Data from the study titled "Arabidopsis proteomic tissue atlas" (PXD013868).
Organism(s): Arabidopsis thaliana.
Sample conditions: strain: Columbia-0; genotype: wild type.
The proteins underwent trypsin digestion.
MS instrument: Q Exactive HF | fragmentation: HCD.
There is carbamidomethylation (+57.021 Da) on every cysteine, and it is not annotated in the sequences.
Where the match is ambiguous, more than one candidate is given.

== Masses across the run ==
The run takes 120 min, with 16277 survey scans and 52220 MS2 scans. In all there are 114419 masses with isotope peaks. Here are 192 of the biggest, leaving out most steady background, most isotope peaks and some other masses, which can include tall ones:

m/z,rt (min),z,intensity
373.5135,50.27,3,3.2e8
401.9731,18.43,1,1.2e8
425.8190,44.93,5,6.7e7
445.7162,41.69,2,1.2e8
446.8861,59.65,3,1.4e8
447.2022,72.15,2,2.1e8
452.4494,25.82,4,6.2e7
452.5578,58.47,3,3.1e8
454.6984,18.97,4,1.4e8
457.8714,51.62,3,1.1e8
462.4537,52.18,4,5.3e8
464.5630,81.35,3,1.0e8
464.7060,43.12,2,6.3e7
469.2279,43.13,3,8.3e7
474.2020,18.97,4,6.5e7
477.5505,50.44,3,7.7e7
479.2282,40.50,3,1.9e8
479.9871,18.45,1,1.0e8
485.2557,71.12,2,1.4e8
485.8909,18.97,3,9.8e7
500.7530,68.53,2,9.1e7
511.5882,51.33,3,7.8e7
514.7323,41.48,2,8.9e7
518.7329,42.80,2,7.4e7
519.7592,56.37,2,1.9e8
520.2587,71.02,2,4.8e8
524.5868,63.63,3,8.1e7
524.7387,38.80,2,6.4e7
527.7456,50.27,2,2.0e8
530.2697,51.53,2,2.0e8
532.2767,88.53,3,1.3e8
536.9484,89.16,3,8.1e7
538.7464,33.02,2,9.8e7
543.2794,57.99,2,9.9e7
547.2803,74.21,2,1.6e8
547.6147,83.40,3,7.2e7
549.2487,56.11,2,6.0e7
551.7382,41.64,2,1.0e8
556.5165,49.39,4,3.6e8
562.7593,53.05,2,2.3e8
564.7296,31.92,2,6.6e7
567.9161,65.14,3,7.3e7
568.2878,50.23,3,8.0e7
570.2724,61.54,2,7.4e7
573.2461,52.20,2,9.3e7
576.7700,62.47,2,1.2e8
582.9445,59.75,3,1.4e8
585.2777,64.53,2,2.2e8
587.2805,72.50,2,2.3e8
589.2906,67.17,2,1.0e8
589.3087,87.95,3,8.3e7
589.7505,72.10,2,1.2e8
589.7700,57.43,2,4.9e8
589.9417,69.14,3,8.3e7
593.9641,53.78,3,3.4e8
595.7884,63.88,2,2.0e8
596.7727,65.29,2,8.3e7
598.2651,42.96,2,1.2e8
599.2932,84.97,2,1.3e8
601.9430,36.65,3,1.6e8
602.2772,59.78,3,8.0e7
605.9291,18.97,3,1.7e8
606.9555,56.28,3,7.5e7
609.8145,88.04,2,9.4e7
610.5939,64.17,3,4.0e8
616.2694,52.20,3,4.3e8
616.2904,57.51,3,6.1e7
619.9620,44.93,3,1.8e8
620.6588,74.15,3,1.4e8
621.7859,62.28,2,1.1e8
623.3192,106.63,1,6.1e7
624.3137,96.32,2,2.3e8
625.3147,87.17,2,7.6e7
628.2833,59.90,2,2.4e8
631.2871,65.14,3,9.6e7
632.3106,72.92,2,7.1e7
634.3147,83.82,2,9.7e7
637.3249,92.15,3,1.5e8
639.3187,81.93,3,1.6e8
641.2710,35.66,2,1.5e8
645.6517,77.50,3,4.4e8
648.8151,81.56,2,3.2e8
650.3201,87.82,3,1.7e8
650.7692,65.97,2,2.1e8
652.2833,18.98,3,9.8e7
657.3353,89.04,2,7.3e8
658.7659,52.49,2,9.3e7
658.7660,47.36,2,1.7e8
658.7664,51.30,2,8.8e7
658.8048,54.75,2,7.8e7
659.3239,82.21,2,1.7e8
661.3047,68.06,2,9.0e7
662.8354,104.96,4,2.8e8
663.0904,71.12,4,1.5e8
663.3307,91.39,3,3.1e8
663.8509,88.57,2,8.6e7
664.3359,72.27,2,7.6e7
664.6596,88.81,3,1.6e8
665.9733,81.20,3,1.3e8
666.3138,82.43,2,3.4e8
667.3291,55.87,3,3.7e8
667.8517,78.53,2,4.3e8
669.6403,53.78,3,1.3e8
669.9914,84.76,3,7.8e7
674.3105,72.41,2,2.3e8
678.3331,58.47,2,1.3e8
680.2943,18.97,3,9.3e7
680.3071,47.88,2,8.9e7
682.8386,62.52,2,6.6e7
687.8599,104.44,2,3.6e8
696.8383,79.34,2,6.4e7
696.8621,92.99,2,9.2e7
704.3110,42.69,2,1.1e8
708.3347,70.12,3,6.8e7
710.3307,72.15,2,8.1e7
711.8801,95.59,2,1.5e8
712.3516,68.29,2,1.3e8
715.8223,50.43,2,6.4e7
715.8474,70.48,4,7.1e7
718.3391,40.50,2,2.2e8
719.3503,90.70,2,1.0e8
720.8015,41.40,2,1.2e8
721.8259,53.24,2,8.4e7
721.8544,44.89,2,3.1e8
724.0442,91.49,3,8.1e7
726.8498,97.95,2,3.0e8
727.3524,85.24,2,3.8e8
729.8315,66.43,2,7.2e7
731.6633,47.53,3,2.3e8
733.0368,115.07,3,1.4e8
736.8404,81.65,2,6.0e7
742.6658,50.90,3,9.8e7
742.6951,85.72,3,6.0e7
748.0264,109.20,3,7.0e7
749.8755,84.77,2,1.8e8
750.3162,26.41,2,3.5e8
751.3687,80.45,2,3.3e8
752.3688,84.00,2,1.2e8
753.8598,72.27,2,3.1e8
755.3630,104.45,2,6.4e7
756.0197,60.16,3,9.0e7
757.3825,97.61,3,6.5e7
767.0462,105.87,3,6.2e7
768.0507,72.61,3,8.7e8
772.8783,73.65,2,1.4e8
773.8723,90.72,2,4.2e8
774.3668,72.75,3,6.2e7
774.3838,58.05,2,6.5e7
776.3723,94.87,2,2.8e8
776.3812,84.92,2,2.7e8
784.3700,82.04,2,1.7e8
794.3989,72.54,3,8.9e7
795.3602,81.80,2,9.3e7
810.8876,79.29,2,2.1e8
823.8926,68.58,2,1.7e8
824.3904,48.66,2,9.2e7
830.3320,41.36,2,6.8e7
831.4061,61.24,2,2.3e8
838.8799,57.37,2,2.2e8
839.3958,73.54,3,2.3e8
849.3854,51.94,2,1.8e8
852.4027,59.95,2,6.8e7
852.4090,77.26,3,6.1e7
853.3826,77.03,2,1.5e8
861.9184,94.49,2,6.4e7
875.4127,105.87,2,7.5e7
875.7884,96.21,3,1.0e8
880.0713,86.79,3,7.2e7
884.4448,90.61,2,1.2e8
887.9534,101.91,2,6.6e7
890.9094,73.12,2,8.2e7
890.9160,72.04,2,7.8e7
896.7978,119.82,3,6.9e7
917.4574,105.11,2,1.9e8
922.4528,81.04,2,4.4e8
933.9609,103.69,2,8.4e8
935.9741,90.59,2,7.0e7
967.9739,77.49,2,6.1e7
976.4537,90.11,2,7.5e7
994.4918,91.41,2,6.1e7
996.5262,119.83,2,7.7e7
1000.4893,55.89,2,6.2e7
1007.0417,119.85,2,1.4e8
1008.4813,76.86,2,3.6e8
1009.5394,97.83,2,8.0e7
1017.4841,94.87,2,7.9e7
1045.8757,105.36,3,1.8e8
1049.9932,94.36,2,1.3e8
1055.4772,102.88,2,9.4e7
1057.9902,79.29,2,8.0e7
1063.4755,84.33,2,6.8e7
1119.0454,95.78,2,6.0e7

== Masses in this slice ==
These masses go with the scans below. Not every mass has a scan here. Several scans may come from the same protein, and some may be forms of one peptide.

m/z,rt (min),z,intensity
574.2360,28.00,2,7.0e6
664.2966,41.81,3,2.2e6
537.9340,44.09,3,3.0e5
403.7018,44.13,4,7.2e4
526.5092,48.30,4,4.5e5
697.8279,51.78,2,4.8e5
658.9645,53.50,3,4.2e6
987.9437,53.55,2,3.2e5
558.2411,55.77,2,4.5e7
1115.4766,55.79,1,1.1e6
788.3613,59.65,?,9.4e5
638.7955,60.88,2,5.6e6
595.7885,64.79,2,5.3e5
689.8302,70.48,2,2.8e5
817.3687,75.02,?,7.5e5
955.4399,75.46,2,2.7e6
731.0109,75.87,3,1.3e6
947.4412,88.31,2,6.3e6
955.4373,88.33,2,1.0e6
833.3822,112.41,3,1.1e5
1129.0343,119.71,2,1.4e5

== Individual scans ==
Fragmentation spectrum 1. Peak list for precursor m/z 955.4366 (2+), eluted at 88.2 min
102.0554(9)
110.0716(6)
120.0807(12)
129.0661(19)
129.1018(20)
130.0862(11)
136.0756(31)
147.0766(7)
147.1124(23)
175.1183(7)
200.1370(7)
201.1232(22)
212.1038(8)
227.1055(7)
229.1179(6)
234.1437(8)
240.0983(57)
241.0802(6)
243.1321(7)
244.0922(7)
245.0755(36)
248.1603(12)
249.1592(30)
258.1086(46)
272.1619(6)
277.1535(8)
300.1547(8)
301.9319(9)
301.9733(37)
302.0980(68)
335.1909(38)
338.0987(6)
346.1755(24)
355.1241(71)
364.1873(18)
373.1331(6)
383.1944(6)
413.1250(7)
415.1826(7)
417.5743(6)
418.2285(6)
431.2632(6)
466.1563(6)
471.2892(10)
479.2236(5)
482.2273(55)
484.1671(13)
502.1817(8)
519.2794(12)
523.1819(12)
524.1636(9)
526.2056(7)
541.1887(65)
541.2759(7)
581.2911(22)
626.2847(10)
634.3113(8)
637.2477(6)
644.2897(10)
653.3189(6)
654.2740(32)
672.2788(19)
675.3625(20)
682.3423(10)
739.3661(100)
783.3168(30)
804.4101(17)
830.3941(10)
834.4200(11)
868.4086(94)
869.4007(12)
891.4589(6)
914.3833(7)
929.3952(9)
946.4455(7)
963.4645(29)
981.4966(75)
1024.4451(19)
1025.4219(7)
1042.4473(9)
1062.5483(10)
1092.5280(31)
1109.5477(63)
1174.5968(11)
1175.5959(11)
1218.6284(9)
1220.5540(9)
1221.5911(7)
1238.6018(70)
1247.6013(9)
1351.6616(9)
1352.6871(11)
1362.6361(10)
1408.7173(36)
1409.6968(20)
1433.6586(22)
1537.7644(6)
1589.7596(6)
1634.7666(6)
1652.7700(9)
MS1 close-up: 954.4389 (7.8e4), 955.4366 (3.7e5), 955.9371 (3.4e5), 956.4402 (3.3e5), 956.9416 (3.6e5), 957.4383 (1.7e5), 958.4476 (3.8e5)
Assignments: 147.1124 (y_1 +K), 248.1603 (y_2 +T), 335.1909 (y_3 +S), 482.2273 (y_4 +M(ox)), 581.2911 (y_5 +V), 682.3423 (y_6 +T), 739.3661 (y_7 +G), 868.4086 (y_8 +E), 981.4966 (y_9 +L), 1109.5477 (y_10 +Q), 1238.6018 (y_11 +E), 1351.6616 (y_12 +L), 1408.7173 (y_13 +G), 1537.7644 (y_14 +E), 1652.7700 (y_15 +D), 258.1086 (b_2 +EQ), 373.1331 (b_3 +D), 502.1817 (b_4 +E), 672.2788 (b_6 +GL), 929.3952 (b_8 +EQ), 129.1018 (y_1-H2O), 130.0862 (y_1-NH3), 418.2285 (y_4-CH4SO), 675.3625 (y_7-CH4SO), 804.4101 (y_8-CH4SO), 963.4645 (y_9-H2O), 1092.5280 (y_10-NH3), 1174.5968 (y_11-CH4SO), 1221.5911 (y_11-NH3), 1634.7666 (y_15-H2O), 240.0983 (b_2-H2O), 241.0802 (b_2-NH3), 355.1241 (b_3-H2O), 484.1671 (b_4-H2O), 541.1887 (b_5-H2O), 654.2740 (b_6-H2O), 783.3168 (b_7-H2O), 1024.4451 (b_9-H2O), 1025.4219 (b_9-NH3), 102.0554 (a_1), 644.2897 (a_6), 946.4455 (precursor-H2O++), 201.1232 (int(TV)), 243.1321 (int(LE)), 244.0922 (int(QD)), 245.0755 (int(DE)), 300.1547 (int(EGL)), 302.0980 (int(DEG)), 415.1826 (int(DEGL)), 1175.5959 (y_11-CH4SO iso1)
ID: EQDEGLEQLEGTVM(ox)STK (firm)
Protein: Syntaxin-51 (SYP51, Q9SA23)
Probable second peptide in the scan: LYSIADGQVESIDGDLSK, 2+, precursor 955.48. Ions: 234.1437 (y_2), 277.1535 (b_2), 364.1873 (b_3), 519.2794 (y_5), 834.4200 (y_8), 1362.6361 (y_13)

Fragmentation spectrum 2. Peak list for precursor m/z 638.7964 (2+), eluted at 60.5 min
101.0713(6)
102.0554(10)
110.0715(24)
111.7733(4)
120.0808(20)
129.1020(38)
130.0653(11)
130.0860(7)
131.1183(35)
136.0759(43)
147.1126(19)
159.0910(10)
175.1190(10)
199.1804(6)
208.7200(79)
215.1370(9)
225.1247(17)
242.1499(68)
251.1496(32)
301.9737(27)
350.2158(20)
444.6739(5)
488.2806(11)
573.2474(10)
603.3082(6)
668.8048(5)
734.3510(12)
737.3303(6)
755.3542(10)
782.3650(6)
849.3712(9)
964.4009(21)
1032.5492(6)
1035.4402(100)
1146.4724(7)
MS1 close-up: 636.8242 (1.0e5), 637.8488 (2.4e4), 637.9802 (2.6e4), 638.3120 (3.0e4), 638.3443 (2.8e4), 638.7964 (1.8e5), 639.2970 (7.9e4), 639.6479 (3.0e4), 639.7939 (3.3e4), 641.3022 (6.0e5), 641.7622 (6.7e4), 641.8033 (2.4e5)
Assignments: 175.1190 (y_1 +R), 488.2806 (y_4 +ELA), 603.3082 (y_5 +D), 734.3510 (y_6 +M), 849.3712 (y_7 +D), 964.4009 (y_8 +D), 1035.4402 (y_9 +A), 242.1499 (b_2 +LQ), 1146.4724 (y_10-NH3), 573.2474 (y_10-H2O++), 225.1247 (b_2-NH3), 101.0713 (immonium Q), 102.0554 (immonium E)
ID: LQADDMDELAR (firm)
Protein: Ferredoxin--nitrite reductase, chloroplastic (NIR1, Q39161)

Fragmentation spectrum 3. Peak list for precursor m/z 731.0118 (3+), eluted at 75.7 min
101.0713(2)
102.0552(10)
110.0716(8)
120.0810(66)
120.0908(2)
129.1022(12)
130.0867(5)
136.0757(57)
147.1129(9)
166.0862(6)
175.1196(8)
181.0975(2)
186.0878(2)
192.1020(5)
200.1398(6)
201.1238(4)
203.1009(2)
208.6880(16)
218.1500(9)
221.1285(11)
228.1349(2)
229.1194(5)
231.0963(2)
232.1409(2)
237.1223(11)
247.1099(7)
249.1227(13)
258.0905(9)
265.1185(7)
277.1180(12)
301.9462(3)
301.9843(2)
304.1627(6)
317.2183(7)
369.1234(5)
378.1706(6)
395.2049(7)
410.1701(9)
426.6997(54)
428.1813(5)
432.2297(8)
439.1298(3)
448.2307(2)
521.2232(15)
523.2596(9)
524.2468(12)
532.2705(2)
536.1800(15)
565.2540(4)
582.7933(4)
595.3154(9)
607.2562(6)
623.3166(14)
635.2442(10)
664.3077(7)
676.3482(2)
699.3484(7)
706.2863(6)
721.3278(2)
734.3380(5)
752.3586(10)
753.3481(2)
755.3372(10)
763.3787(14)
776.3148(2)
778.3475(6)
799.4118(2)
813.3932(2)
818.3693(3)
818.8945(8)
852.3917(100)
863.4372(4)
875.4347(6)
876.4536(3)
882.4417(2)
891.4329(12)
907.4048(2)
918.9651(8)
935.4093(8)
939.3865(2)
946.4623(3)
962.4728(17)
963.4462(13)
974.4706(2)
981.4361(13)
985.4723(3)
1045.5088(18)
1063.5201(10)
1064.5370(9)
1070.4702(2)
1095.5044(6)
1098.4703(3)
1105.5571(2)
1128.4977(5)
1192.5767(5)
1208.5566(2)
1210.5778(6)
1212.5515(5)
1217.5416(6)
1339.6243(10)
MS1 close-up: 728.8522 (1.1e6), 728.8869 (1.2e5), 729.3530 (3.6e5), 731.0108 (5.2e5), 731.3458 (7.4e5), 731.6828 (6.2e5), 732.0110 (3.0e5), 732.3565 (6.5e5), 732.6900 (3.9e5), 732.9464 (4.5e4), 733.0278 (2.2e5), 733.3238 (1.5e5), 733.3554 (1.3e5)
Assignments: 147.1129 (y_1 +K), 218.1500 (y_2 +A), 317.2183 (y_3 +V), 595.3154 (y_5 +YD), 755.3372 (y_6 +C), 378.1706 (y_6++), 852.3917 (y_7 +P), 426.6997 (y_7++), 981.4361 (y_8 +E), 1128.4977 (y_9 +F), 265.1185 (b_2 +YT), 428.1813 (b_3 +Y), 664.3077 (b_5 +VH), 721.3278 (b_6 +G), 778.3475 (b_7 +G), 891.4329 (b_8 +I), 962.4728 (b_9 +A), 1063.5201 (b_10 +T), 532.2705 (b_10++), 1210.5778 (b_11 +F), 1339.6243 (b_12 +E), 129.1022 (y_1-H2O), 130.0867 (y_1-NH3), 200.1398 (y_2-H2O), 201.1238 (y_2-NH3), 247.1099 (b_2-H2O), 410.1701 (b_3-H2O), 1045.5088 (b_10-H2O), 523.2596 (b_10-H2O++), 1192.5767 (b_11-H2O), 237.1223 (a_2), 863.4372 (a_8), 221.1285 (int(TF-CO)), 228.1349 (int(GGI)), 249.1227 (int(TF)), 258.0905 (int(PC)), 277.1180 (int(FE)), 439.1298 (int(CYD)), 536.1800 (int(PCYD)), 706.2863 (int(PCYDVA)), 102.0552 (immonium E), 110.0716 (immonium H), 120.0810 (immonium F), 136.0757 (immonium Y)
ID: YTYVHGGIATFEPCYDVAK (firm)
Protein: Outer envelope pore protein 24A, chloroplastic (OEP24A, Q1H5C9)
Probable second peptide in the scan: KPESEYGSGYGGQTEVEYGR, 3+, precursor 731.66. Ions: 175.1196 (y_1), 232.1409 (y_2), 395.2049 (y_3), 524.2468 (y_4), 623.3166 (y_5), 734.3380 (b_6), 752.3586 (y_6), 935.4093 (b_9), 1095.5044 (y_10), 1098.4703 (b_10)

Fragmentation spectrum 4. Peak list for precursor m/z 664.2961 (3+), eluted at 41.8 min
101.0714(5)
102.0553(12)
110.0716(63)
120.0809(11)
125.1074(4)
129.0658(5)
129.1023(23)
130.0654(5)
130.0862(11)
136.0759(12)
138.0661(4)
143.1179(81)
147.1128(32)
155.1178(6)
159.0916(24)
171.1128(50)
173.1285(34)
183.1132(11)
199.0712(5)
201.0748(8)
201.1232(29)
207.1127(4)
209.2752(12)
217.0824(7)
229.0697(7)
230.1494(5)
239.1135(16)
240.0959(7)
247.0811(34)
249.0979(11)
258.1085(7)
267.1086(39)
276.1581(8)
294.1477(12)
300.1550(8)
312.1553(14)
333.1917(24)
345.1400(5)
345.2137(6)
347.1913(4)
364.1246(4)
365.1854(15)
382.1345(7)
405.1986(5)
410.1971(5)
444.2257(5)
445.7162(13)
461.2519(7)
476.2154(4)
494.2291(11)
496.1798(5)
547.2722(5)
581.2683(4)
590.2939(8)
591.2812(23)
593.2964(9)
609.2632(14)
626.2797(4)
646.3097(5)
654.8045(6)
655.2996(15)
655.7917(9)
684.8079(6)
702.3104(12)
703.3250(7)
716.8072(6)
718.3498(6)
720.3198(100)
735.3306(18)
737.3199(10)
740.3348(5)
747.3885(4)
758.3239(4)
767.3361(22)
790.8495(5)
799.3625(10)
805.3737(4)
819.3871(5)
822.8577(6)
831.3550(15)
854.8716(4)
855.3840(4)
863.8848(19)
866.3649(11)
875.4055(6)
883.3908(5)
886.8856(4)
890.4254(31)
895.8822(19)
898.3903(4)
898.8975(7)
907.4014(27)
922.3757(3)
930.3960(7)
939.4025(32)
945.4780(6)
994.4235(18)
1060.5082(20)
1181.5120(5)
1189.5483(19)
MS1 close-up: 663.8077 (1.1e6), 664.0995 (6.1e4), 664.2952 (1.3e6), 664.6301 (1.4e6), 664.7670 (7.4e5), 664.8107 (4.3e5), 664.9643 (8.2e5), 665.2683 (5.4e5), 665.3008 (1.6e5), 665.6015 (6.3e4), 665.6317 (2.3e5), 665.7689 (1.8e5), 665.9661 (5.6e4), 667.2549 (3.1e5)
Assignments: 147.1128 (y_1 +K), 294.1477 (y_2 +M(ox)), 365.1854 (y_3 +A), 494.2291 (y_4 +E), 593.2964 (y_5 +V), 740.3348 (y_6 +M(ox)), 716.8072 (y_11++), 767.3361 (y_12++ +T), 831.3550 (y_13++ +Q), 895.8822 (y_14++ +E), 939.4025 (y_15++ +S), 201.1232 (b_2 +LS), 626.2797 (b_10++), 129.1023 (y_1-H2O), 130.0862 (y_1-NH3), 230.1494 (y_2-CH4SO), 476.2154 (y_4-H2O), 805.3737 (y_7-CH4SO), 684.8079 (y_11-CH4SO++), 735.3306 (y_12-CH4SO++), 758.3239 (y_12-H2O++), 799.3625 (y_13-CH4SO++), 822.8577 (y_13-NH3++), 863.8848 (y_14-CH4SO++), 886.8856 (y_14-H2O++), 907.4014 (y_15-CH4SO++), 930.3960 (y_15-H2O++), 183.1132 (b_2-H2O), 312.1553 (b_3-H2O), 173.1285 (a_2), 300.1550 (int(VEA)), 345.1400 (int(SEQ)), 101.0714 (immonium Q), 102.0553 (immonium E), 136.0759 (immonium Y)
ID: LSEQTERYDEM(ox)VEAM(ox)K (firm)
Protein: 14-3-3-like protein GF14 epsilon (GRF10, P48347)
Probable second peptide in the scan: HEDNLQEQWK, 2+, precursor 663.81. Ions: 267.1086 (b_2), 333.1917 (y_2), 382.1345 (b_3), 461.2519 (y_3), 496.1798 (b_4), 590.2939 (y_4), 609.2632 (b_5), 718.3498 (y_5), 737.3199 (b_6), 866.3649 (b_7), 945.4780 (y_7), 994.4235 (b_8), 1060.5082 (y_8), 1189.5483 (y_9)

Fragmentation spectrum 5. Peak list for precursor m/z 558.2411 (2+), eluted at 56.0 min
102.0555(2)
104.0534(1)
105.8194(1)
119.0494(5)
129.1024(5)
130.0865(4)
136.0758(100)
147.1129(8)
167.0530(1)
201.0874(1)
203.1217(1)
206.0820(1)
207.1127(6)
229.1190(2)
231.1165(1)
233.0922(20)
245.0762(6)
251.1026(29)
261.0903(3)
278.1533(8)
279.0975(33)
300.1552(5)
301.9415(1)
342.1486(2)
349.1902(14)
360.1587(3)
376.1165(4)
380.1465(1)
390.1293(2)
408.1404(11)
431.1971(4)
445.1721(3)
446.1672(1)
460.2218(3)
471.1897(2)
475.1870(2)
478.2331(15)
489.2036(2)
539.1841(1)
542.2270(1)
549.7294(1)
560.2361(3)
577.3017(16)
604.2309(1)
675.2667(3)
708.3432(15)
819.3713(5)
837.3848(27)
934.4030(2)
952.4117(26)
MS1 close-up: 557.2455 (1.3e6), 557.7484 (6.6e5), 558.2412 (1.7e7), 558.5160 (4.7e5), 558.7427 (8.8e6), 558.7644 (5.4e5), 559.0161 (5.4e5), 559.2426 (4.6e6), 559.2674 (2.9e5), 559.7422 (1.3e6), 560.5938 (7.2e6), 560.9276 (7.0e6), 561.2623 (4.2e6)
Assignments: 147.1129 (y_1 +K), 278.1533 (y_2 +M), 349.1902 (y_3 +A), 478.2331 (y_4 +E), 577.3017 (y_5 +V), 708.3432 (y_6 +M), 837.3848 (y_7 +E), 952.4117 (y_8 +D), 279.0975 (b_2 +YD), 408.1404 (b_3 +E), 539.1841 (b_4 +M), 129.1024 (y_1-H2O), 130.0865 (y_1-NH3), 460.2218 (y_4-H2O), 819.3713 (y_7-H2O), 934.4030 (y_8-H2O), 261.0903 (b_2-H2O), 390.1293 (b_3-H2O), 251.1026 (a_2), 380.1465 (a_3), 549.7294 (precursor-NH3++), 201.0874 (int(EA)), 203.1217 (int(MV-CO)), 229.1190 (int(VE)), 231.1165 (int(MV)), 245.0762 (int(DE)), 300.1552 (int(VEA)), 342.1486 (int(EMV-H2O)), 360.1587 (int(EMV)), 376.1165 (int(DEM)), 431.1971 (int(MVEA)), 475.1870 (int(DEMV)), 489.2036 (int(EMVE)), 102.0555 (immonium E), 104.0534 (immonium M), 136.0758 (immonium Y)
ID: YDEMVEAMK (firm)
Protein: 14-3-3-like protein GF14 epsilon (GRF10, P48347) (or a close relative)

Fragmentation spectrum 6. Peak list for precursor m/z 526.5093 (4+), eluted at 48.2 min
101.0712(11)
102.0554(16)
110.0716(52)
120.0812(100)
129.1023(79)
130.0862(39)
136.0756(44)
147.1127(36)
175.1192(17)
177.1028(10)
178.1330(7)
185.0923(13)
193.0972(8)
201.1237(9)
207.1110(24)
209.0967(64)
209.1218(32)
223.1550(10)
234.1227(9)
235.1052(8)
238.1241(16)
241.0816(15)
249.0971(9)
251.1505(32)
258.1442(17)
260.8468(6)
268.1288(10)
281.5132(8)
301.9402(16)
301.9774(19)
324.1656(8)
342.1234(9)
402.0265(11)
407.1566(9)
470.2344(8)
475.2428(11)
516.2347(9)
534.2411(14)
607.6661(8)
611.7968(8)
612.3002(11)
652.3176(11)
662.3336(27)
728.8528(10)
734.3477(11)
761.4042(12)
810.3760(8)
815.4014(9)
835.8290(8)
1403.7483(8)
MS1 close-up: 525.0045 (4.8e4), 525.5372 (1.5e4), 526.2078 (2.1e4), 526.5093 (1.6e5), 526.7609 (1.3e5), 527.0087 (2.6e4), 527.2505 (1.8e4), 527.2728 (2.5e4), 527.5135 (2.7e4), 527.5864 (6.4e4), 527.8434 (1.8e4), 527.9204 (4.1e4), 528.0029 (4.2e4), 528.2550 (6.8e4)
Assignments: 147.1127 (y_1 +K), 534.2411 (y_4 +EEE), 662.3336 (y_5 +K), 761.4042 (y_6 +V), 611.7968 (y_10++), 728.8528 (y_12++ +SF), 251.1505 (b_2 +LH), 475.2428 (b_4 +SH), 238.1241 (b_4++), 324.1656 (b_6++ +AT), 734.3477 (b_7 +S), 129.1023 (y_1-H2O), 130.0862 (y_1-NH3), 258.1442 (y_2-H2O), 516.2347 (y_4-H2O), 223.1550 (a_2), 207.1110 (int(SF-CO)), 235.1052 (int(SF)), 101.0712 (immonium Q), 102.0554 (immonium E), 110.0716 (immonium H), 120.0812 (immonium F), 612.3002 (y_10++ iso1)
ID: LHSHATSFGFQEVKEEEK (firm)
Protein: 2-methoxy-6-polyprenyl-1,4-benzoquinol methylase, mitochondrial (COQ5, Q9LVC8)

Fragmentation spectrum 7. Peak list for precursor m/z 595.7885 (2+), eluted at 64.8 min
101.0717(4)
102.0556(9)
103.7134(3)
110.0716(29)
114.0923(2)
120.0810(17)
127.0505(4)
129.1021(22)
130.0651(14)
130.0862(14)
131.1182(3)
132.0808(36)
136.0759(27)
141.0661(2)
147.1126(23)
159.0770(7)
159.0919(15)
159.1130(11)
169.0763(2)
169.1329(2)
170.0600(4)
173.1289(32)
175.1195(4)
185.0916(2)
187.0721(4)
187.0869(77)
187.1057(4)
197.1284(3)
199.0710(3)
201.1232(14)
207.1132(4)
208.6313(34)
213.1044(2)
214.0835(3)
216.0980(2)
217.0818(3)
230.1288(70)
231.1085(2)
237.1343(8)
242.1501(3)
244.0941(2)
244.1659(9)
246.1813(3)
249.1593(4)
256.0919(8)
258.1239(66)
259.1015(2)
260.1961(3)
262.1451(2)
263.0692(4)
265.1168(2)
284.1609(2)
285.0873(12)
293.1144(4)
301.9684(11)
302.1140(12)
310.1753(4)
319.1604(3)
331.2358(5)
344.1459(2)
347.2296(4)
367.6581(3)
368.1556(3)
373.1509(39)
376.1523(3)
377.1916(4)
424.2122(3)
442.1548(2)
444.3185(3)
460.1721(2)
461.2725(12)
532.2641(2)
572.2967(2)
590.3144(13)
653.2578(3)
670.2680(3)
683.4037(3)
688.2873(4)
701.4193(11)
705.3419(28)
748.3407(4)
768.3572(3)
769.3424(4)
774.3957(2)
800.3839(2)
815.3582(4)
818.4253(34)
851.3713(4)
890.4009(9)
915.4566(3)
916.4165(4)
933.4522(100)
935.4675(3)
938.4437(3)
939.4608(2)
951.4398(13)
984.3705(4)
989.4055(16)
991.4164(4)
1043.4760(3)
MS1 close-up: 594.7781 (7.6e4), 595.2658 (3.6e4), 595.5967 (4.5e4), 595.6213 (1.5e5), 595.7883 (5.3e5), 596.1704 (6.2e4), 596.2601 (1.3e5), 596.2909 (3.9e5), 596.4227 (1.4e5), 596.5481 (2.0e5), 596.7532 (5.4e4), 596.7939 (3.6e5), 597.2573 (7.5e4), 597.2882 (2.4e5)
Assignments: 147.1126 (y_1 +K), 246.1813 (y_2 +V), 347.2296 (y_3 +T), 461.2725 (y_4 +N), 590.3144 (y_5 +E), 705.3419 (y_6 +D), 818.4253 (y_7 +L), 933.4522 (y_8 +D), 258.1239 (b_2 +AW), 373.1509 (b_3 +D), 129.1021 (y_1-H2O), 130.0862 (y_1-NH3), 230.1288 (a_2), 173.1289 (int(TV-CO)), 201.1232 (int(TV)), 216.0980 (int(NT)), 244.0941 (int(EN)), 302.1140 (int(WD)), 344.1459 (int(DLD)), 102.0556 (immonium E), 159.0919 (immonium W)
ID: AWDLDENTVK (firm)
Protein: hypothetical protein (AT9943_LOCUS613, A0A7G2DV64)

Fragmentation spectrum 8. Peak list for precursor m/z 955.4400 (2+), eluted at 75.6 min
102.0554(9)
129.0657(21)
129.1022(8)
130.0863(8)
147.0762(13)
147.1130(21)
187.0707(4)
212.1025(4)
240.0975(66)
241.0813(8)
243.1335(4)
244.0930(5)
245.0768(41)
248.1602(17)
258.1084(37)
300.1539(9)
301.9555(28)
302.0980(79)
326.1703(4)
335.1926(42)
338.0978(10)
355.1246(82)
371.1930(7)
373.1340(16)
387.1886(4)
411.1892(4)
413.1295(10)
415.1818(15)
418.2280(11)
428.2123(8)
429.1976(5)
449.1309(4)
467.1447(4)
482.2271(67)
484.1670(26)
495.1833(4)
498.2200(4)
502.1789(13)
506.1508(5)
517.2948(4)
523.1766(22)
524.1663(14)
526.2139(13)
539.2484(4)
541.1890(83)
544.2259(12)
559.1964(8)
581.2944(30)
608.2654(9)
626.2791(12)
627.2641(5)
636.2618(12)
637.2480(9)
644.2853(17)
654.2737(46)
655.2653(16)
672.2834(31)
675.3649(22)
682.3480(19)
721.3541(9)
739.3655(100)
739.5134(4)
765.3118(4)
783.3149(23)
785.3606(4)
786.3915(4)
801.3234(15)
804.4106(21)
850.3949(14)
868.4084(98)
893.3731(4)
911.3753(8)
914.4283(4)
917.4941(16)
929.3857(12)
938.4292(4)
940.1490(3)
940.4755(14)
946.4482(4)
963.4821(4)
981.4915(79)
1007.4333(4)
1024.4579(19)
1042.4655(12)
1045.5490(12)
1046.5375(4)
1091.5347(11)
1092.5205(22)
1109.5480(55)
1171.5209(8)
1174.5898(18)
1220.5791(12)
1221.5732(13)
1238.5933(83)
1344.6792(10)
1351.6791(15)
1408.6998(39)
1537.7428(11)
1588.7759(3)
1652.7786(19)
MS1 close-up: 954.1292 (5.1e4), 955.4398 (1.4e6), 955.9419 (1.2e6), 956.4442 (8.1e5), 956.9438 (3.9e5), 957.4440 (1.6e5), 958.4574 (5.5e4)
Same precursor as scan 1, but 13 min earlier. Recurring here: that scan's y_8, y_9, y_10, y_11, y_12, y_13, y_14 and y_15.
Assignments: 147.1130 (y_1 +K), 248.1602 (y_2 +T), 335.1926 (y_3 +S), 482.2271 (y_4 +M(ox)), 581.2944 (y_5 +V), 682.3480 (y_6 +T), 739.3655 (y_7 +G), 868.4084 (y_8 +E), 981.4915 (y_9 +L), 1109.5480 (y_10 +Q), 1238.5933 (y_11 +E), 1351.6791 (y_12 +L), 1408.6998 (y_13 +G), 1537.7428 (y_14 +E), 1652.7786 (y_15 +D), 258.1084 (b_2 +EQ), 373.1340 (b_3 +D), 502.1789 (b_4 +E), 559.1964 (b_5 +G), 672.2834 (b_6 +L), 801.3234 (b_7 +E), 929.3857 (b_8 +Q), 1042.4655 (b_9 +L), 1171.5209 (b_10 +E), 129.1022 (y_1-H2O), 130.0863 (y_1-NH3), 418.2280 (y_4-CH4SO), 517.2948 (y_5-CH4SO), 675.3649 (y_7-CH4SO), 721.3541 (y_7-H2O), 804.4106 (y_8-CH4SO), 850.3949 (y_8-H2O), 917.4941 (y_9-CH4SO), 963.4821 (y_9-H2O), 1045.5490 (y_10-CH4SO), 1091.5347 (y_10-H2O), 1092.5205 (y_10-NH3), 1174.5898 (y_11-CH4SO), 1220.5791 (y_11-H2O), 1221.5732 (y_11-NH3), 1588.7759 (y_15-CH4SO), 240.0975 (b_2-H2O), 241.0813 (b_2-NH3), 355.1246 (b_3-H2O), 484.1670 (b_4-H2O), 541.1890 (b_5-H2O), 654.2737 (b_6-H2O), 783.3149 (b_7-H2O), 911.3753 (b_8-H2O), 1024.4579 (b_9-H2O), 102.0554 (a_1), 644.2853 (a_6), 187.0707 (int(EG)), 243.1335 (int(LE)), 244.0930 (int(QD)), 245.0768 (int(DE)), 300.1539 (int(EGL)), 302.0980 (int(DEG)), 371.1930 (int(LEQ)), 387.1886 (int(EGTV)), 415.1818 (int(DEGL)), 428.2123 (int(GLEQ)), 429.1976 (int(EGLE))
ID: EQDEGLEQLEGTVM(ox)STK (firm)
Protein: Syntaxin-51 (SYP51, Q9SA23)

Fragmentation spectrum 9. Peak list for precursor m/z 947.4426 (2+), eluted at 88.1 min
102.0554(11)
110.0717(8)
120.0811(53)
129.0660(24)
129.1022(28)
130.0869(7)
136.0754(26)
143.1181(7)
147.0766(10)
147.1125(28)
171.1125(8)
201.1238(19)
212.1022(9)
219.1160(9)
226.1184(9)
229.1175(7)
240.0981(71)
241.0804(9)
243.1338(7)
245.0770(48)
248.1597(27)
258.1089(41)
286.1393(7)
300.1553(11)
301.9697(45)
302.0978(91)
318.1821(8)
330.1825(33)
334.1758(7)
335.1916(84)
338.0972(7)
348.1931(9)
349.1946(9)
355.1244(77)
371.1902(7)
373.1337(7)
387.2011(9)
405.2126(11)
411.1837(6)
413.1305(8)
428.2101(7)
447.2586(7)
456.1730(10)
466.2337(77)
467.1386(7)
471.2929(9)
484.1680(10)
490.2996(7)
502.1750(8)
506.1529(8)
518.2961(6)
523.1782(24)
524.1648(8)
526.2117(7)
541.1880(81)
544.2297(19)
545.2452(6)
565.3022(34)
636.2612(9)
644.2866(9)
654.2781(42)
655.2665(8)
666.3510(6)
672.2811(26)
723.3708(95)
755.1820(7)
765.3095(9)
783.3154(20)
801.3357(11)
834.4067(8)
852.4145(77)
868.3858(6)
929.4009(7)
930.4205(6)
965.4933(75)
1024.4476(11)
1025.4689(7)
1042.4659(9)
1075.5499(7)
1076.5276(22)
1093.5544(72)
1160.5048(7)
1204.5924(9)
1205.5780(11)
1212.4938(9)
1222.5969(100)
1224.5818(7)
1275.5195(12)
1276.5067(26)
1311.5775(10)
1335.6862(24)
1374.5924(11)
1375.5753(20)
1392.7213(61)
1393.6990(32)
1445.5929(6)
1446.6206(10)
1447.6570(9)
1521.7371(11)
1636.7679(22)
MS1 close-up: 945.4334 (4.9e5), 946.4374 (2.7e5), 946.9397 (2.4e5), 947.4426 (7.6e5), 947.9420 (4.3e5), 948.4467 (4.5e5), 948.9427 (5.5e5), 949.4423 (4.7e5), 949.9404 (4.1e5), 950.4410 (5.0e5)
Compared with scan 1, the neutral mass is about 15.99 Da lighter. Shared peaks include scan 1's b_2, b_3, b_4, b_6, y_1, y_2 and y_3. Moved by the same mass: that scan's y_4 to 466.2337, y_5 to 565.3022, y_6 to 666.3510, y_7 to 723.3708, y_8 to 852.4145.
Assignments: 147.1125 (y_1 +K), 248.1597 (y_2 +T), 335.1916 (y_3 +S), 466.2337 (y_4 +M), 565.3022 (y_5 +V), 666.3510 (y_6 +T), 723.3708 (y_7 +G), 852.4145 (y_8 +E), 965.4933 (y_9 +L), 1093.5544 (y_10 +Q), 1222.5969 (y_11 +E), 1335.6862 (y_12 +L), 1392.7213 (y_13 +G), 1521.7371 (y_14 +E), 1636.7679 (y_15 +D), 258.1089 (b_2 +EQ), 373.1337 (b_3 +D), 502.1750 (b_4 +E), 672.2811 (b_6 +GL), 801.3357 (b_7 +E), 1042.4659 (b_9 +QL), 129.1022 (y_1-H2O), 130.0869 (y_1-NH3), 834.4067 (y_8-H2O), 1075.5499 (y_10-H2O), 1076.5276 (y_10-NH3), 1204.5924 (y_11-H2O), 1205.5780 (y_11-NH3), 240.0981 (b_2-H2O), 241.0804 (b_2-NH3), 355.1244 (b_3-H2O), 484.1680 (b_4-H2O), 541.1880 (b_5-H2O), 654.2781 (b_6-H2O), 655.2665 (b_6-NH3), 783.3154 (b_7-H2O), 1024.4476 (b_9-H2O), 1311.5775 (b_12-H2O), 102.0554 (a_1), 644.2866 (a_6), 143.1181 (int(GL-CO)), 171.1125 (int(GL)), 201.1238 (int(TV)), 243.1338 (int(LE)), 245.0770 (int(DE)), 300.1553 (int(EGL)), 302.0978 (int(DEG)), 371.1902 (int(LEQ)), 428.2101 (int(GLEQ))
ID: EQDEGLEQLEGTVMSTK (firm)
Protein: Syntaxin-51 (SYP51, Q9SA23)

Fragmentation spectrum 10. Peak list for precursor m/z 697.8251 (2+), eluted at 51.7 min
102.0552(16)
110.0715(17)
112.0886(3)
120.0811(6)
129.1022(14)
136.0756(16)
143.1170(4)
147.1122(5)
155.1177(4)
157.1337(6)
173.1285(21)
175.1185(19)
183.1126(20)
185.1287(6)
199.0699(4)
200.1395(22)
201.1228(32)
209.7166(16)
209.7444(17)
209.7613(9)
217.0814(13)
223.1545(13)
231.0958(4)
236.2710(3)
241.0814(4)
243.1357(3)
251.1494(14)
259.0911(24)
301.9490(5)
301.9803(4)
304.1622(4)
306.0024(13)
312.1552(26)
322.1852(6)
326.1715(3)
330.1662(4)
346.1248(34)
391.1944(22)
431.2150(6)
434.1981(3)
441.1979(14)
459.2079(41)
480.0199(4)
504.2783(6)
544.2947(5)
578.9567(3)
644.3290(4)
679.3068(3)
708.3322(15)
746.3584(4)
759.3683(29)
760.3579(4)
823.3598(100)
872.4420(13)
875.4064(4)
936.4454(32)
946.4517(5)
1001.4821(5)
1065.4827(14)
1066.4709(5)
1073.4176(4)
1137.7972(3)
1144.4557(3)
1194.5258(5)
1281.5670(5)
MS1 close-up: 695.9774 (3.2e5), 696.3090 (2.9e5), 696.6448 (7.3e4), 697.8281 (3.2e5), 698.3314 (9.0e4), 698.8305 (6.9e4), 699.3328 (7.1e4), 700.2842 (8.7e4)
Assignments: 175.1185 (y_1 +R), 304.1622 (y_2 +E), 391.1944 (y_3 +S), 504.2783 (y_4 +I), 708.3322 (y_6 +GM(ox)), 823.3598 (y_7 +N(deam)), 936.4454 (y_8 +I), 1065.4827 (y_9 +E), 1194.5258 (y_10 +E), 1281.5670 (y_11 +S), 201.1228 (b_2 +LS), 330.1662 (b_3 +E), 459.2079 (b_4 +E), 872.4420 (y_8-CH4SO), 1001.4821 (y_9-CH4SO), 183.1126 (b_2-H2O), 312.1552 (b_3-H2O), 441.1979 (b_4-H2O), 173.1285 (a_2), 431.2150 (a_4), 199.0699 (int(SE-H2O)), 217.0814 (int(SE)), 231.0958 (int(EE-CO)), 241.0814 (int(EE-H2O)), 243.1357 (int(EI)), 259.0911 (int(EE)), 346.1248 (int(SEE)), 102.0552 (immonium E)
ID: LSEEIN(deam)GM(ox)ISER (firm)
Protein: Syntaxin-51 (SYP51, Q9SA23)

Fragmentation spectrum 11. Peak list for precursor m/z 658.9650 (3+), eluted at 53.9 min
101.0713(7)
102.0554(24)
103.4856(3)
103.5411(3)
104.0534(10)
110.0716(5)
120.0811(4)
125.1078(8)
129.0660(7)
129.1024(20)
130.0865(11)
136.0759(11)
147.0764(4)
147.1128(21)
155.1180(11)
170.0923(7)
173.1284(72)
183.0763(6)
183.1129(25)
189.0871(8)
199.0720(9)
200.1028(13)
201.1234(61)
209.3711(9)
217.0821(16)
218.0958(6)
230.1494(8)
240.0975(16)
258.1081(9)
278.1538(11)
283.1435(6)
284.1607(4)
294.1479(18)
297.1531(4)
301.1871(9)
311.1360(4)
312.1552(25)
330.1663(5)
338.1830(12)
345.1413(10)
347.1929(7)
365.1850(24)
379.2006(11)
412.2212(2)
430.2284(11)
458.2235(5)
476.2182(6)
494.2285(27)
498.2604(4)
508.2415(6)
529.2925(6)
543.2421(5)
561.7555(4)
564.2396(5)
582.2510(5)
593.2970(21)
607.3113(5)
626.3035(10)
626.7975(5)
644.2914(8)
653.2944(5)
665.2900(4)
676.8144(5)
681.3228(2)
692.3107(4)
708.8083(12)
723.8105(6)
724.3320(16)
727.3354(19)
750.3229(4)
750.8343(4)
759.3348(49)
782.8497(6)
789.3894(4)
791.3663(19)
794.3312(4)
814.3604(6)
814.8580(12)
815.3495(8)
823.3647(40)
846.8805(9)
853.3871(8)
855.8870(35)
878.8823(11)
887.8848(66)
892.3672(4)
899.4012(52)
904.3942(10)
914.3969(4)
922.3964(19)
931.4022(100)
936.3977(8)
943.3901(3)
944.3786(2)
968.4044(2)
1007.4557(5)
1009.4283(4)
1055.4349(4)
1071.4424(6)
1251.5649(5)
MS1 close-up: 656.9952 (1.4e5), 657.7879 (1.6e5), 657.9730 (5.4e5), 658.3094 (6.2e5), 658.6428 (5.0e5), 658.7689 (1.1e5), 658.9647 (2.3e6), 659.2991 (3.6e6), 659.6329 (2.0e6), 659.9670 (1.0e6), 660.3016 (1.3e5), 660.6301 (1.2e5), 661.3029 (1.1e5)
Compared with scan 4, this peptide measures about 15.99 Da lighter. Recurring here: scan 4's b_2, y_1, y_2, y_3, y_4 and y_5. Moved by the same mass, divided by the ion's charge: that scan's y_6 to 724.3320, y_11++ to 708.8083, y_12++ to 759.3348, y_13++ to 823.3647, y_14++ to 887.8848.
Assignments: 147.1128 (y_1 +K), 294.1479 (y_2 +M(ox)), 365.1850 (y_3 +A), 494.2285 (y_4 +E), 593.2970 (y_5 +V), 297.1531 (y_5++), 724.3320 (y_6 +M), 853.3871 (y_7 +E), 968.4044 (y_8 +D), 644.2914 (y_10++ +RY), 708.8083 (y_11++ +E), 759.3348 (y_12++ +T), 823.3647 (y_13++ +Q), 887.8848 (y_14++ +E), 931.4022 (y_15++ +S), 201.1234 (b_2 +LS), 330.1663 (b_3 +E), 458.2235 (b_4 +Q), 561.7555 (b_9++), 129.1024 (y_1-H2O), 130.0865 (y_1-NH3), 230.1494 (y_2-CH4SO), 301.1871 (y_3-CH4SO), 476.2182 (y_4-H2O), 676.8144 (y_11-CH4SO++), 727.3354 (y_12-CH4SO++), 750.3229 (y_12-H2O++), 791.3663 (y_13-CH4SO++), 814.3604 (y_13-H2O++), 814.8580 (y_13-NH3++), 855.8870 (y_14-CH4SO++), 878.8823 (y_14-H2O++), 899.4012 (y_15-CH4SO++), 922.3964 (y_15-H2O++), 183.1129 (b_2-H2O), 312.1552 (b_3-H2O), 173.1284 (a_2), 430.2284 (a_4), 653.2944 (precursor-NH3+++), 189.0871 (int(SE-CO)), 199.0720 (int(SE-H2O)), 217.0821 (int(SE)), 240.0975 (int(EQ-H2O)), 258.1081 (int(EQ)), 345.1413 (int(SEQ)), 564.2396 (int(ERYD)), 101.0713 (immonium Q), 102.0554 (immonium E), 104.0534 (immonium M), 136.0759 (immonium Y)
ID: LSEQTERYDEMVEAM(ox)K (firm)
Protein: 14-3-3-like protein GF14 epsilon (GRF10, P48347)

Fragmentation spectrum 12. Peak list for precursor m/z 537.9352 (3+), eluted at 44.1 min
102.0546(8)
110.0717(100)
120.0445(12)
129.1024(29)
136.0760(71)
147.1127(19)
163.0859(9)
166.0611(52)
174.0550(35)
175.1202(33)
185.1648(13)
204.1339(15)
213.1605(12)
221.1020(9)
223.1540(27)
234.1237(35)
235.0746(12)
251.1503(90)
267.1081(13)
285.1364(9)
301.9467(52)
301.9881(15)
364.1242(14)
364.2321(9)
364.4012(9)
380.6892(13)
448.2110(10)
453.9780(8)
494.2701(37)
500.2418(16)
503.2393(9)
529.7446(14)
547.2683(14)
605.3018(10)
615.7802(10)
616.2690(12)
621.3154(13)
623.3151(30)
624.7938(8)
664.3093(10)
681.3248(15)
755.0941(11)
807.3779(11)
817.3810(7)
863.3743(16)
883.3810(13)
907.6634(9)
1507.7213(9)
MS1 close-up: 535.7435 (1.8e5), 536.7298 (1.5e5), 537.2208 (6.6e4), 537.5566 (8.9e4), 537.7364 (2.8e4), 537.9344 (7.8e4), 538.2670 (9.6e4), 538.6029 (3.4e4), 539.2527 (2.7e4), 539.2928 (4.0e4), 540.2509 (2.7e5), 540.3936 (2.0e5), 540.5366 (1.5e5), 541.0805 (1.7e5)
Assignments: 175.1202 (y_1 +R), 494.2701 (y_4 +FAT), 623.3151 (y_5 +E), 380.6892 (y_6++ +H), 817.3810 (y_7 +G), 503.2393 (y_9++ +ST), 624.7938 (y_11++ +QD), 681.3248 (y_12++ +I), 500.2418 (y_13+++ +H), 251.1503 (b_2 +IH), 364.2321 (b_3 +I), 605.3018 (y_5-H2O), 615.7802 (y_11-H2O++), 616.2690 (y_11-NH3++), 223.1540 (a_2), 267.1081 (int(HE)), 102.0546 (immonium E), 110.0717 (immonium H)
ID: IHIQDSTGHEFATR (firm)
Protein: Small ribosomal subunit protein eS4z (RPS4A, Q93VH9) (or a close relative)

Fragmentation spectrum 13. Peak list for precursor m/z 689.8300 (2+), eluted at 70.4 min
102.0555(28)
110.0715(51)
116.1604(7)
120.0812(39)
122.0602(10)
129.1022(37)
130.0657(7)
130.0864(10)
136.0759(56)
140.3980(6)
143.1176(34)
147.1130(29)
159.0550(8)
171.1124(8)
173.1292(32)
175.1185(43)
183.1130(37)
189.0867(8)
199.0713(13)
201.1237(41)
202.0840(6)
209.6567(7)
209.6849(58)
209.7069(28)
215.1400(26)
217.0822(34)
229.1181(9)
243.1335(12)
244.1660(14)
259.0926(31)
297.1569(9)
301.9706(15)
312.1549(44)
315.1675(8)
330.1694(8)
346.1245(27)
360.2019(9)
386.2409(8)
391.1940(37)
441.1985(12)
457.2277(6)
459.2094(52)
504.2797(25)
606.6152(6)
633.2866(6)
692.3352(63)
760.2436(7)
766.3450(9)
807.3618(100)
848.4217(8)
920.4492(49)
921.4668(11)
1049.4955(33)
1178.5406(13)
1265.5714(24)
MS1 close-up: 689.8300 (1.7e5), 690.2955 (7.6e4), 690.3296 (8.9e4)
Against scan 10, the neutral mass is about 15.99 Da lighter. The peaks in common include scan 10's b_2, b_3, b_4, y_1, y_3 and y_4. Moved by the same mass: scan 10's y_6 to 692.3352, y_7 to 807.3618, y_8 to 920.4492, y_9 to 1049.4955, y_10 to 1178.5406.
Assignments: 175.1185 (y_1 +R), 391.1940 (y_3 +SE), 504.2797 (y_4 +I), 692.3352 (y_6 +GM), 807.3618 (y_7 +N(deam)), 920.4492 (y_8 +I), 1049.4955 (y_9 +E), 1178.5406 (y_10 +E), 1265.5714 (y_11 +S), 633.2866 (y_11++), 201.1237 (b_2 +LS), 330.1694 (b_3 +E), 459.2094 (b_4 +E), 183.1130 (b_2-H2O), 312.1549 (b_3-H2O), 441.1985 (b_4-H2O), 173.1292 (a_2), 189.0867 (int(SE-CO)), 199.0713 (int(SE-H2O)), 215.1400 (int(EI-CO)), 217.0822 (int(SE)), 229.1181 (int(IN(deam))), 243.1335 (int(EI)), 259.0926 (int(EE)), 346.1245 (int(SEE)), 102.0555 (immonium E)
ID: LSEEIN(deam)GMISER (firm)
Protein: Syntaxin-51 (SYP51, Q9SA23)

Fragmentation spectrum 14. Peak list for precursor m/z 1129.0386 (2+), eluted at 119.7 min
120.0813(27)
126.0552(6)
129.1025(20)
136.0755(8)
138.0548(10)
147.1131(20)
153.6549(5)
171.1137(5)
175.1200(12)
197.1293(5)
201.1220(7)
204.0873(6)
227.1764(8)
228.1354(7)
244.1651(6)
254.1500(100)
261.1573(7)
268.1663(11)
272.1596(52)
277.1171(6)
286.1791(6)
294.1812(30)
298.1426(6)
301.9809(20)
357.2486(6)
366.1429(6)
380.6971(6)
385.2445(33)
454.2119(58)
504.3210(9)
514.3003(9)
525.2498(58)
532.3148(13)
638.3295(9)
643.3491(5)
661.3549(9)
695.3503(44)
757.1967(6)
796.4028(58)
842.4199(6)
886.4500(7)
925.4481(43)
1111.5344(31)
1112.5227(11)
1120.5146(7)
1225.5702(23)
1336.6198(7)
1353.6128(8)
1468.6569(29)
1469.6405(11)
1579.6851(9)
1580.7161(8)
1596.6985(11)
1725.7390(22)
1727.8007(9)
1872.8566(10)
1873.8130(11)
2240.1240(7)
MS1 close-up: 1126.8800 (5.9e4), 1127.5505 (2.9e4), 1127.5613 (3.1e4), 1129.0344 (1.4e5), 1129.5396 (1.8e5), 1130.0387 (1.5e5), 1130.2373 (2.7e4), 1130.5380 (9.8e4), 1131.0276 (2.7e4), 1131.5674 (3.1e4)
Assignments: 147.1131 (y_1 +K), 294.1812 (y_2 +F), 454.2119 (y_3 +C), 525.2498 (y_4 +A), 638.3295 (y_5 +L), 695.3503 (y_6 +G), 796.4028 (y_7 +T), 925.4481 (y_8 +E), 1111.5344 (y_9 +W), 1225.5702 (y_10 +N), 1353.6128 (y_11 +Q), 1468.6569 (y_12 +D), 1596.6985 (y_13 +Q), 1725.7390 (y_14 +E), 1872.8566 (y_15 +F), 272.1596 (b_3 +GTL), 385.2445 (b_4 +L), 532.3148 (b_5 +F), 661.3549 (b_6 +E), 129.1025 (y_1-H2O), 1336.6198 (y_11-NH3), 1579.6851 (y_13-NH3), 254.1500 (b_3-H2O), 514.3003 (b_5-H2O), 643.3491 (b_6-H2O), 244.1651 (a_3), 357.2486 (a_4), 504.3210 (a_5), 1120.5146 (precursor-NH3++), 171.1137 (int(GL)), 227.1764 (int(LL)), 261.1573 (int(LF)), 277.1171 (int(FE)), 120.0813 (immonium F)
ID: GTLLFEQDQNWETGLACFK (firm)
Protein: Signal recognition particle subunit SRP68 (At5g61970, A0A654GEA1)

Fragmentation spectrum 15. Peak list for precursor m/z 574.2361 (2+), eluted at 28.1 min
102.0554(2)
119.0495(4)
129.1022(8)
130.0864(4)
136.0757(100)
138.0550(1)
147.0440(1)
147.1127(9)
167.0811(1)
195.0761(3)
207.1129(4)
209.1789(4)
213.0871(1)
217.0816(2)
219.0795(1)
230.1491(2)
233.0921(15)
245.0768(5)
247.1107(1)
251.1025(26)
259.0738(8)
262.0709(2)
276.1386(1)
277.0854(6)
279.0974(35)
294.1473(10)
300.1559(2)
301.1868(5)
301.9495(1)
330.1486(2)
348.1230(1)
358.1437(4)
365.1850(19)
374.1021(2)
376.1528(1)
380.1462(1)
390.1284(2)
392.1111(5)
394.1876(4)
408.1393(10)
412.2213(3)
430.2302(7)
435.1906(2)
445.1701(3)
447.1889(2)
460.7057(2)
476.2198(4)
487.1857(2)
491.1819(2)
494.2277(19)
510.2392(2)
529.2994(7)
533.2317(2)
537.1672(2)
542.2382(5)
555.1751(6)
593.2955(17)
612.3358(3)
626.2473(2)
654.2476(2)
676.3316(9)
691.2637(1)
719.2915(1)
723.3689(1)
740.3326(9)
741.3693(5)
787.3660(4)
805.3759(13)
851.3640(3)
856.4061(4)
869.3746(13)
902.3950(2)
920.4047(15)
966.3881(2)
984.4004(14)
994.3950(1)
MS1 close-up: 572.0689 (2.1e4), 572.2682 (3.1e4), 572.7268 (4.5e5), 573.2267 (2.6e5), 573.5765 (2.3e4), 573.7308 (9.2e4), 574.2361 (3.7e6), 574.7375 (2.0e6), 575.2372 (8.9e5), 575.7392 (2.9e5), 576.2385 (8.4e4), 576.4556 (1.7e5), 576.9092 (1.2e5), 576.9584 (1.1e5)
Against scan 5, this peptide measures about 31.99 Da heavier. The peaks in common include scan 5's b_2, b_3 and y_1. Shifted by that mass: that scan's y_6 to 740.3326, y_7 to 869.3746, y_8 to 984.4004.
Assignments: 147.1127 (y_1 +K), 294.1473 (y_2 +M(ox)), 365.1850 (y_3 +A), 494.2277 (y_4 +E), 593.2955 (y_5 +V), 740.3326 (y_6 +M(ox)), 869.3746 (y_7 +E), 435.1906 (y_7++), 984.4004 (y_8 +D), 279.0974 (b_2 +YD), 408.1393 (b_3 +E), 555.1751 (b_4 +M(ox)), 654.2476 (b_5 +V), 129.1022 (y_1-H2O), 130.0864 (y_1-NH3), 230.1491 (y_2-CH4SO), 276.1386 (y_2-H2O), 301.1868 (y_3-CH4SO), 430.2302 (y_4-CH4SO), 476.2198 (y_4-H2O), 529.2994 (y_5-CH4SO), 676.3316 (y_6-CH4SO), 805.3759 (y_7-CH4SO), 851.3640 (y_7-H2O), 920.4047 (y_8-CH4SO), 966.3881 (y_8-H2O), 390.1284 (b_3-H2O), 537.1672 (b_4-H2O), 719.2915 (b_6-CH4SO), 251.1025 (a_2), 380.1462 (a_3), 626.2473 (a_5), 542.2382 (precursor-CH4SO++), 217.0816 (int(DE-CO)), 219.0795 (int(AM(ox))), 245.0768 (int(DE)), 247.1107 (int(M(ox)V)), 259.0738 (int(EM(ox)-H2O)), 277.0854 (int(EM(ox))), 300.1559 (int(VEA)), 348.1230 (int(EAM(ox))), 358.1437 (int(EM(ox)V-H2O)), 374.1021 (int(DEM(ox)-H2O)), 376.1528 (int(EM(ox)V)), 392.1111 (int(DEM(ox))), 447.1889 (int(M(ox)VEA)), 491.1819 (int(DEM(ox)V)), 102.0554 (immonium E), 136.0757 (immonium Y)
ID: YDEM(ox)VEAM(ox)K (firm)
Protein: 14-3-3-like protein GF14 epsilon (GRF10, P48347) (or a close relative)

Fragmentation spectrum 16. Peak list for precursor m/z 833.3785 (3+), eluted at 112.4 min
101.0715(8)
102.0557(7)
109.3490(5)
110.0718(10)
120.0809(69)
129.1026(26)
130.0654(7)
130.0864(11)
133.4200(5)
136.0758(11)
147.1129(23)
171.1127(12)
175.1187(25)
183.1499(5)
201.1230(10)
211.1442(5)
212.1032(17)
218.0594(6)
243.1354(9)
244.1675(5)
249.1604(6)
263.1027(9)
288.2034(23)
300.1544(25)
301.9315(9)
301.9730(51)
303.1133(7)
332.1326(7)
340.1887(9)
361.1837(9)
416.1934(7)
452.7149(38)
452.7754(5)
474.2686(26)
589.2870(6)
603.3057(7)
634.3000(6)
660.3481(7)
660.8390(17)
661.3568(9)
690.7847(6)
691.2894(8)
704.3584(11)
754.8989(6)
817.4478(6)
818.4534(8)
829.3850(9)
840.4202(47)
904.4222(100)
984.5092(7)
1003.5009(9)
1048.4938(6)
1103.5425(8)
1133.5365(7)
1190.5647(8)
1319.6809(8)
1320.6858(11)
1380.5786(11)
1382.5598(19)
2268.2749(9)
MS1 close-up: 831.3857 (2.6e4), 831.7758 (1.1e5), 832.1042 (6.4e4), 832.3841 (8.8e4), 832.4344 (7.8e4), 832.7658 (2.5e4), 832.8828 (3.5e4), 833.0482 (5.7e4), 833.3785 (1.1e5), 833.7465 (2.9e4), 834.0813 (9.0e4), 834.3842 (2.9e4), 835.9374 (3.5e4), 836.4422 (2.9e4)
Assignments: none made
ID: not identified

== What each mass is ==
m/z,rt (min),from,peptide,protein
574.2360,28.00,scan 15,YDEM(ox)VEAM(ox)K,GRF10 (or a close relative)
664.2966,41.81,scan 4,LSEQTERYDEM(ox)VEAM(ox)K,GRF10
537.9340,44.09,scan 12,IHIQDSTGHEFATR,RPS4A (or a close relative)
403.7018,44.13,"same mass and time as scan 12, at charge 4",IHIQDSTGHEFATR,RPS4A (or a close relative)
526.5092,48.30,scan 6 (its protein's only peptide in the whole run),LHSHATSFGFQEVKEEEK,COQ5 (rests on one peptide)
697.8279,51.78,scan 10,LSEEIN(deam)GM(ox)ISER,SYP51
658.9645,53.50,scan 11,LSEQTERYDEMVEAM(ox)K,GRF10
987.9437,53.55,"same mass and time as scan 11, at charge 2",LSEQTERYDEMVEAM(ox)K,GRF10
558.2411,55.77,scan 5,YDEMVEAMK,GRF10 (or a close relative)
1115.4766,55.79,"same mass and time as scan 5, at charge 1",YDEMVEAMK,GRF10 (or a close relative)
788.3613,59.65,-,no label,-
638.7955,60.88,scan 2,LQADDMDELAR,NIR1
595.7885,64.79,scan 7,AWDLDENTVK,hypothetical protein (A0A7G2DV64)
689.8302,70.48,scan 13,LSEEIN(deam)GMISER,SYP51
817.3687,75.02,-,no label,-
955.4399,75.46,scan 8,EQDEGLEQLEGTVM(ox)STK,SYP51
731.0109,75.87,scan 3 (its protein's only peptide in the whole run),YTYVHGGIATFEPCYDVAK,OEP24A (rests on one peptide)
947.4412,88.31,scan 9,EQDEGLEQLEGTVMSTK,SYP51
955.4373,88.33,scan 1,EQDEGLEQLEGTVM(ox)STK,SYP51
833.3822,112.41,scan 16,no label,-
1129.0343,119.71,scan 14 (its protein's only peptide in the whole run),GTLLFEQDQNWETGLACFK,Signal recognition particle subunit SRP68 (A0A654GEA1) (rests on one peptide)

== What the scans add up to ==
- Scans 1, 8, 9, 10 and 13: 2 peptides of Syntaxin-51 (SYP51, Q9SA23). These scans cover residues 18-29 and 141-157 of its 232 residues.
- Scans 4, 5, 11 and 15: 2 peptides of 14-3-3-like protein GF14 epsilon (GRF10, P48347). These scans cover residues 14-29 of its 254 residues. 1 of the peptides could also come from a close relative.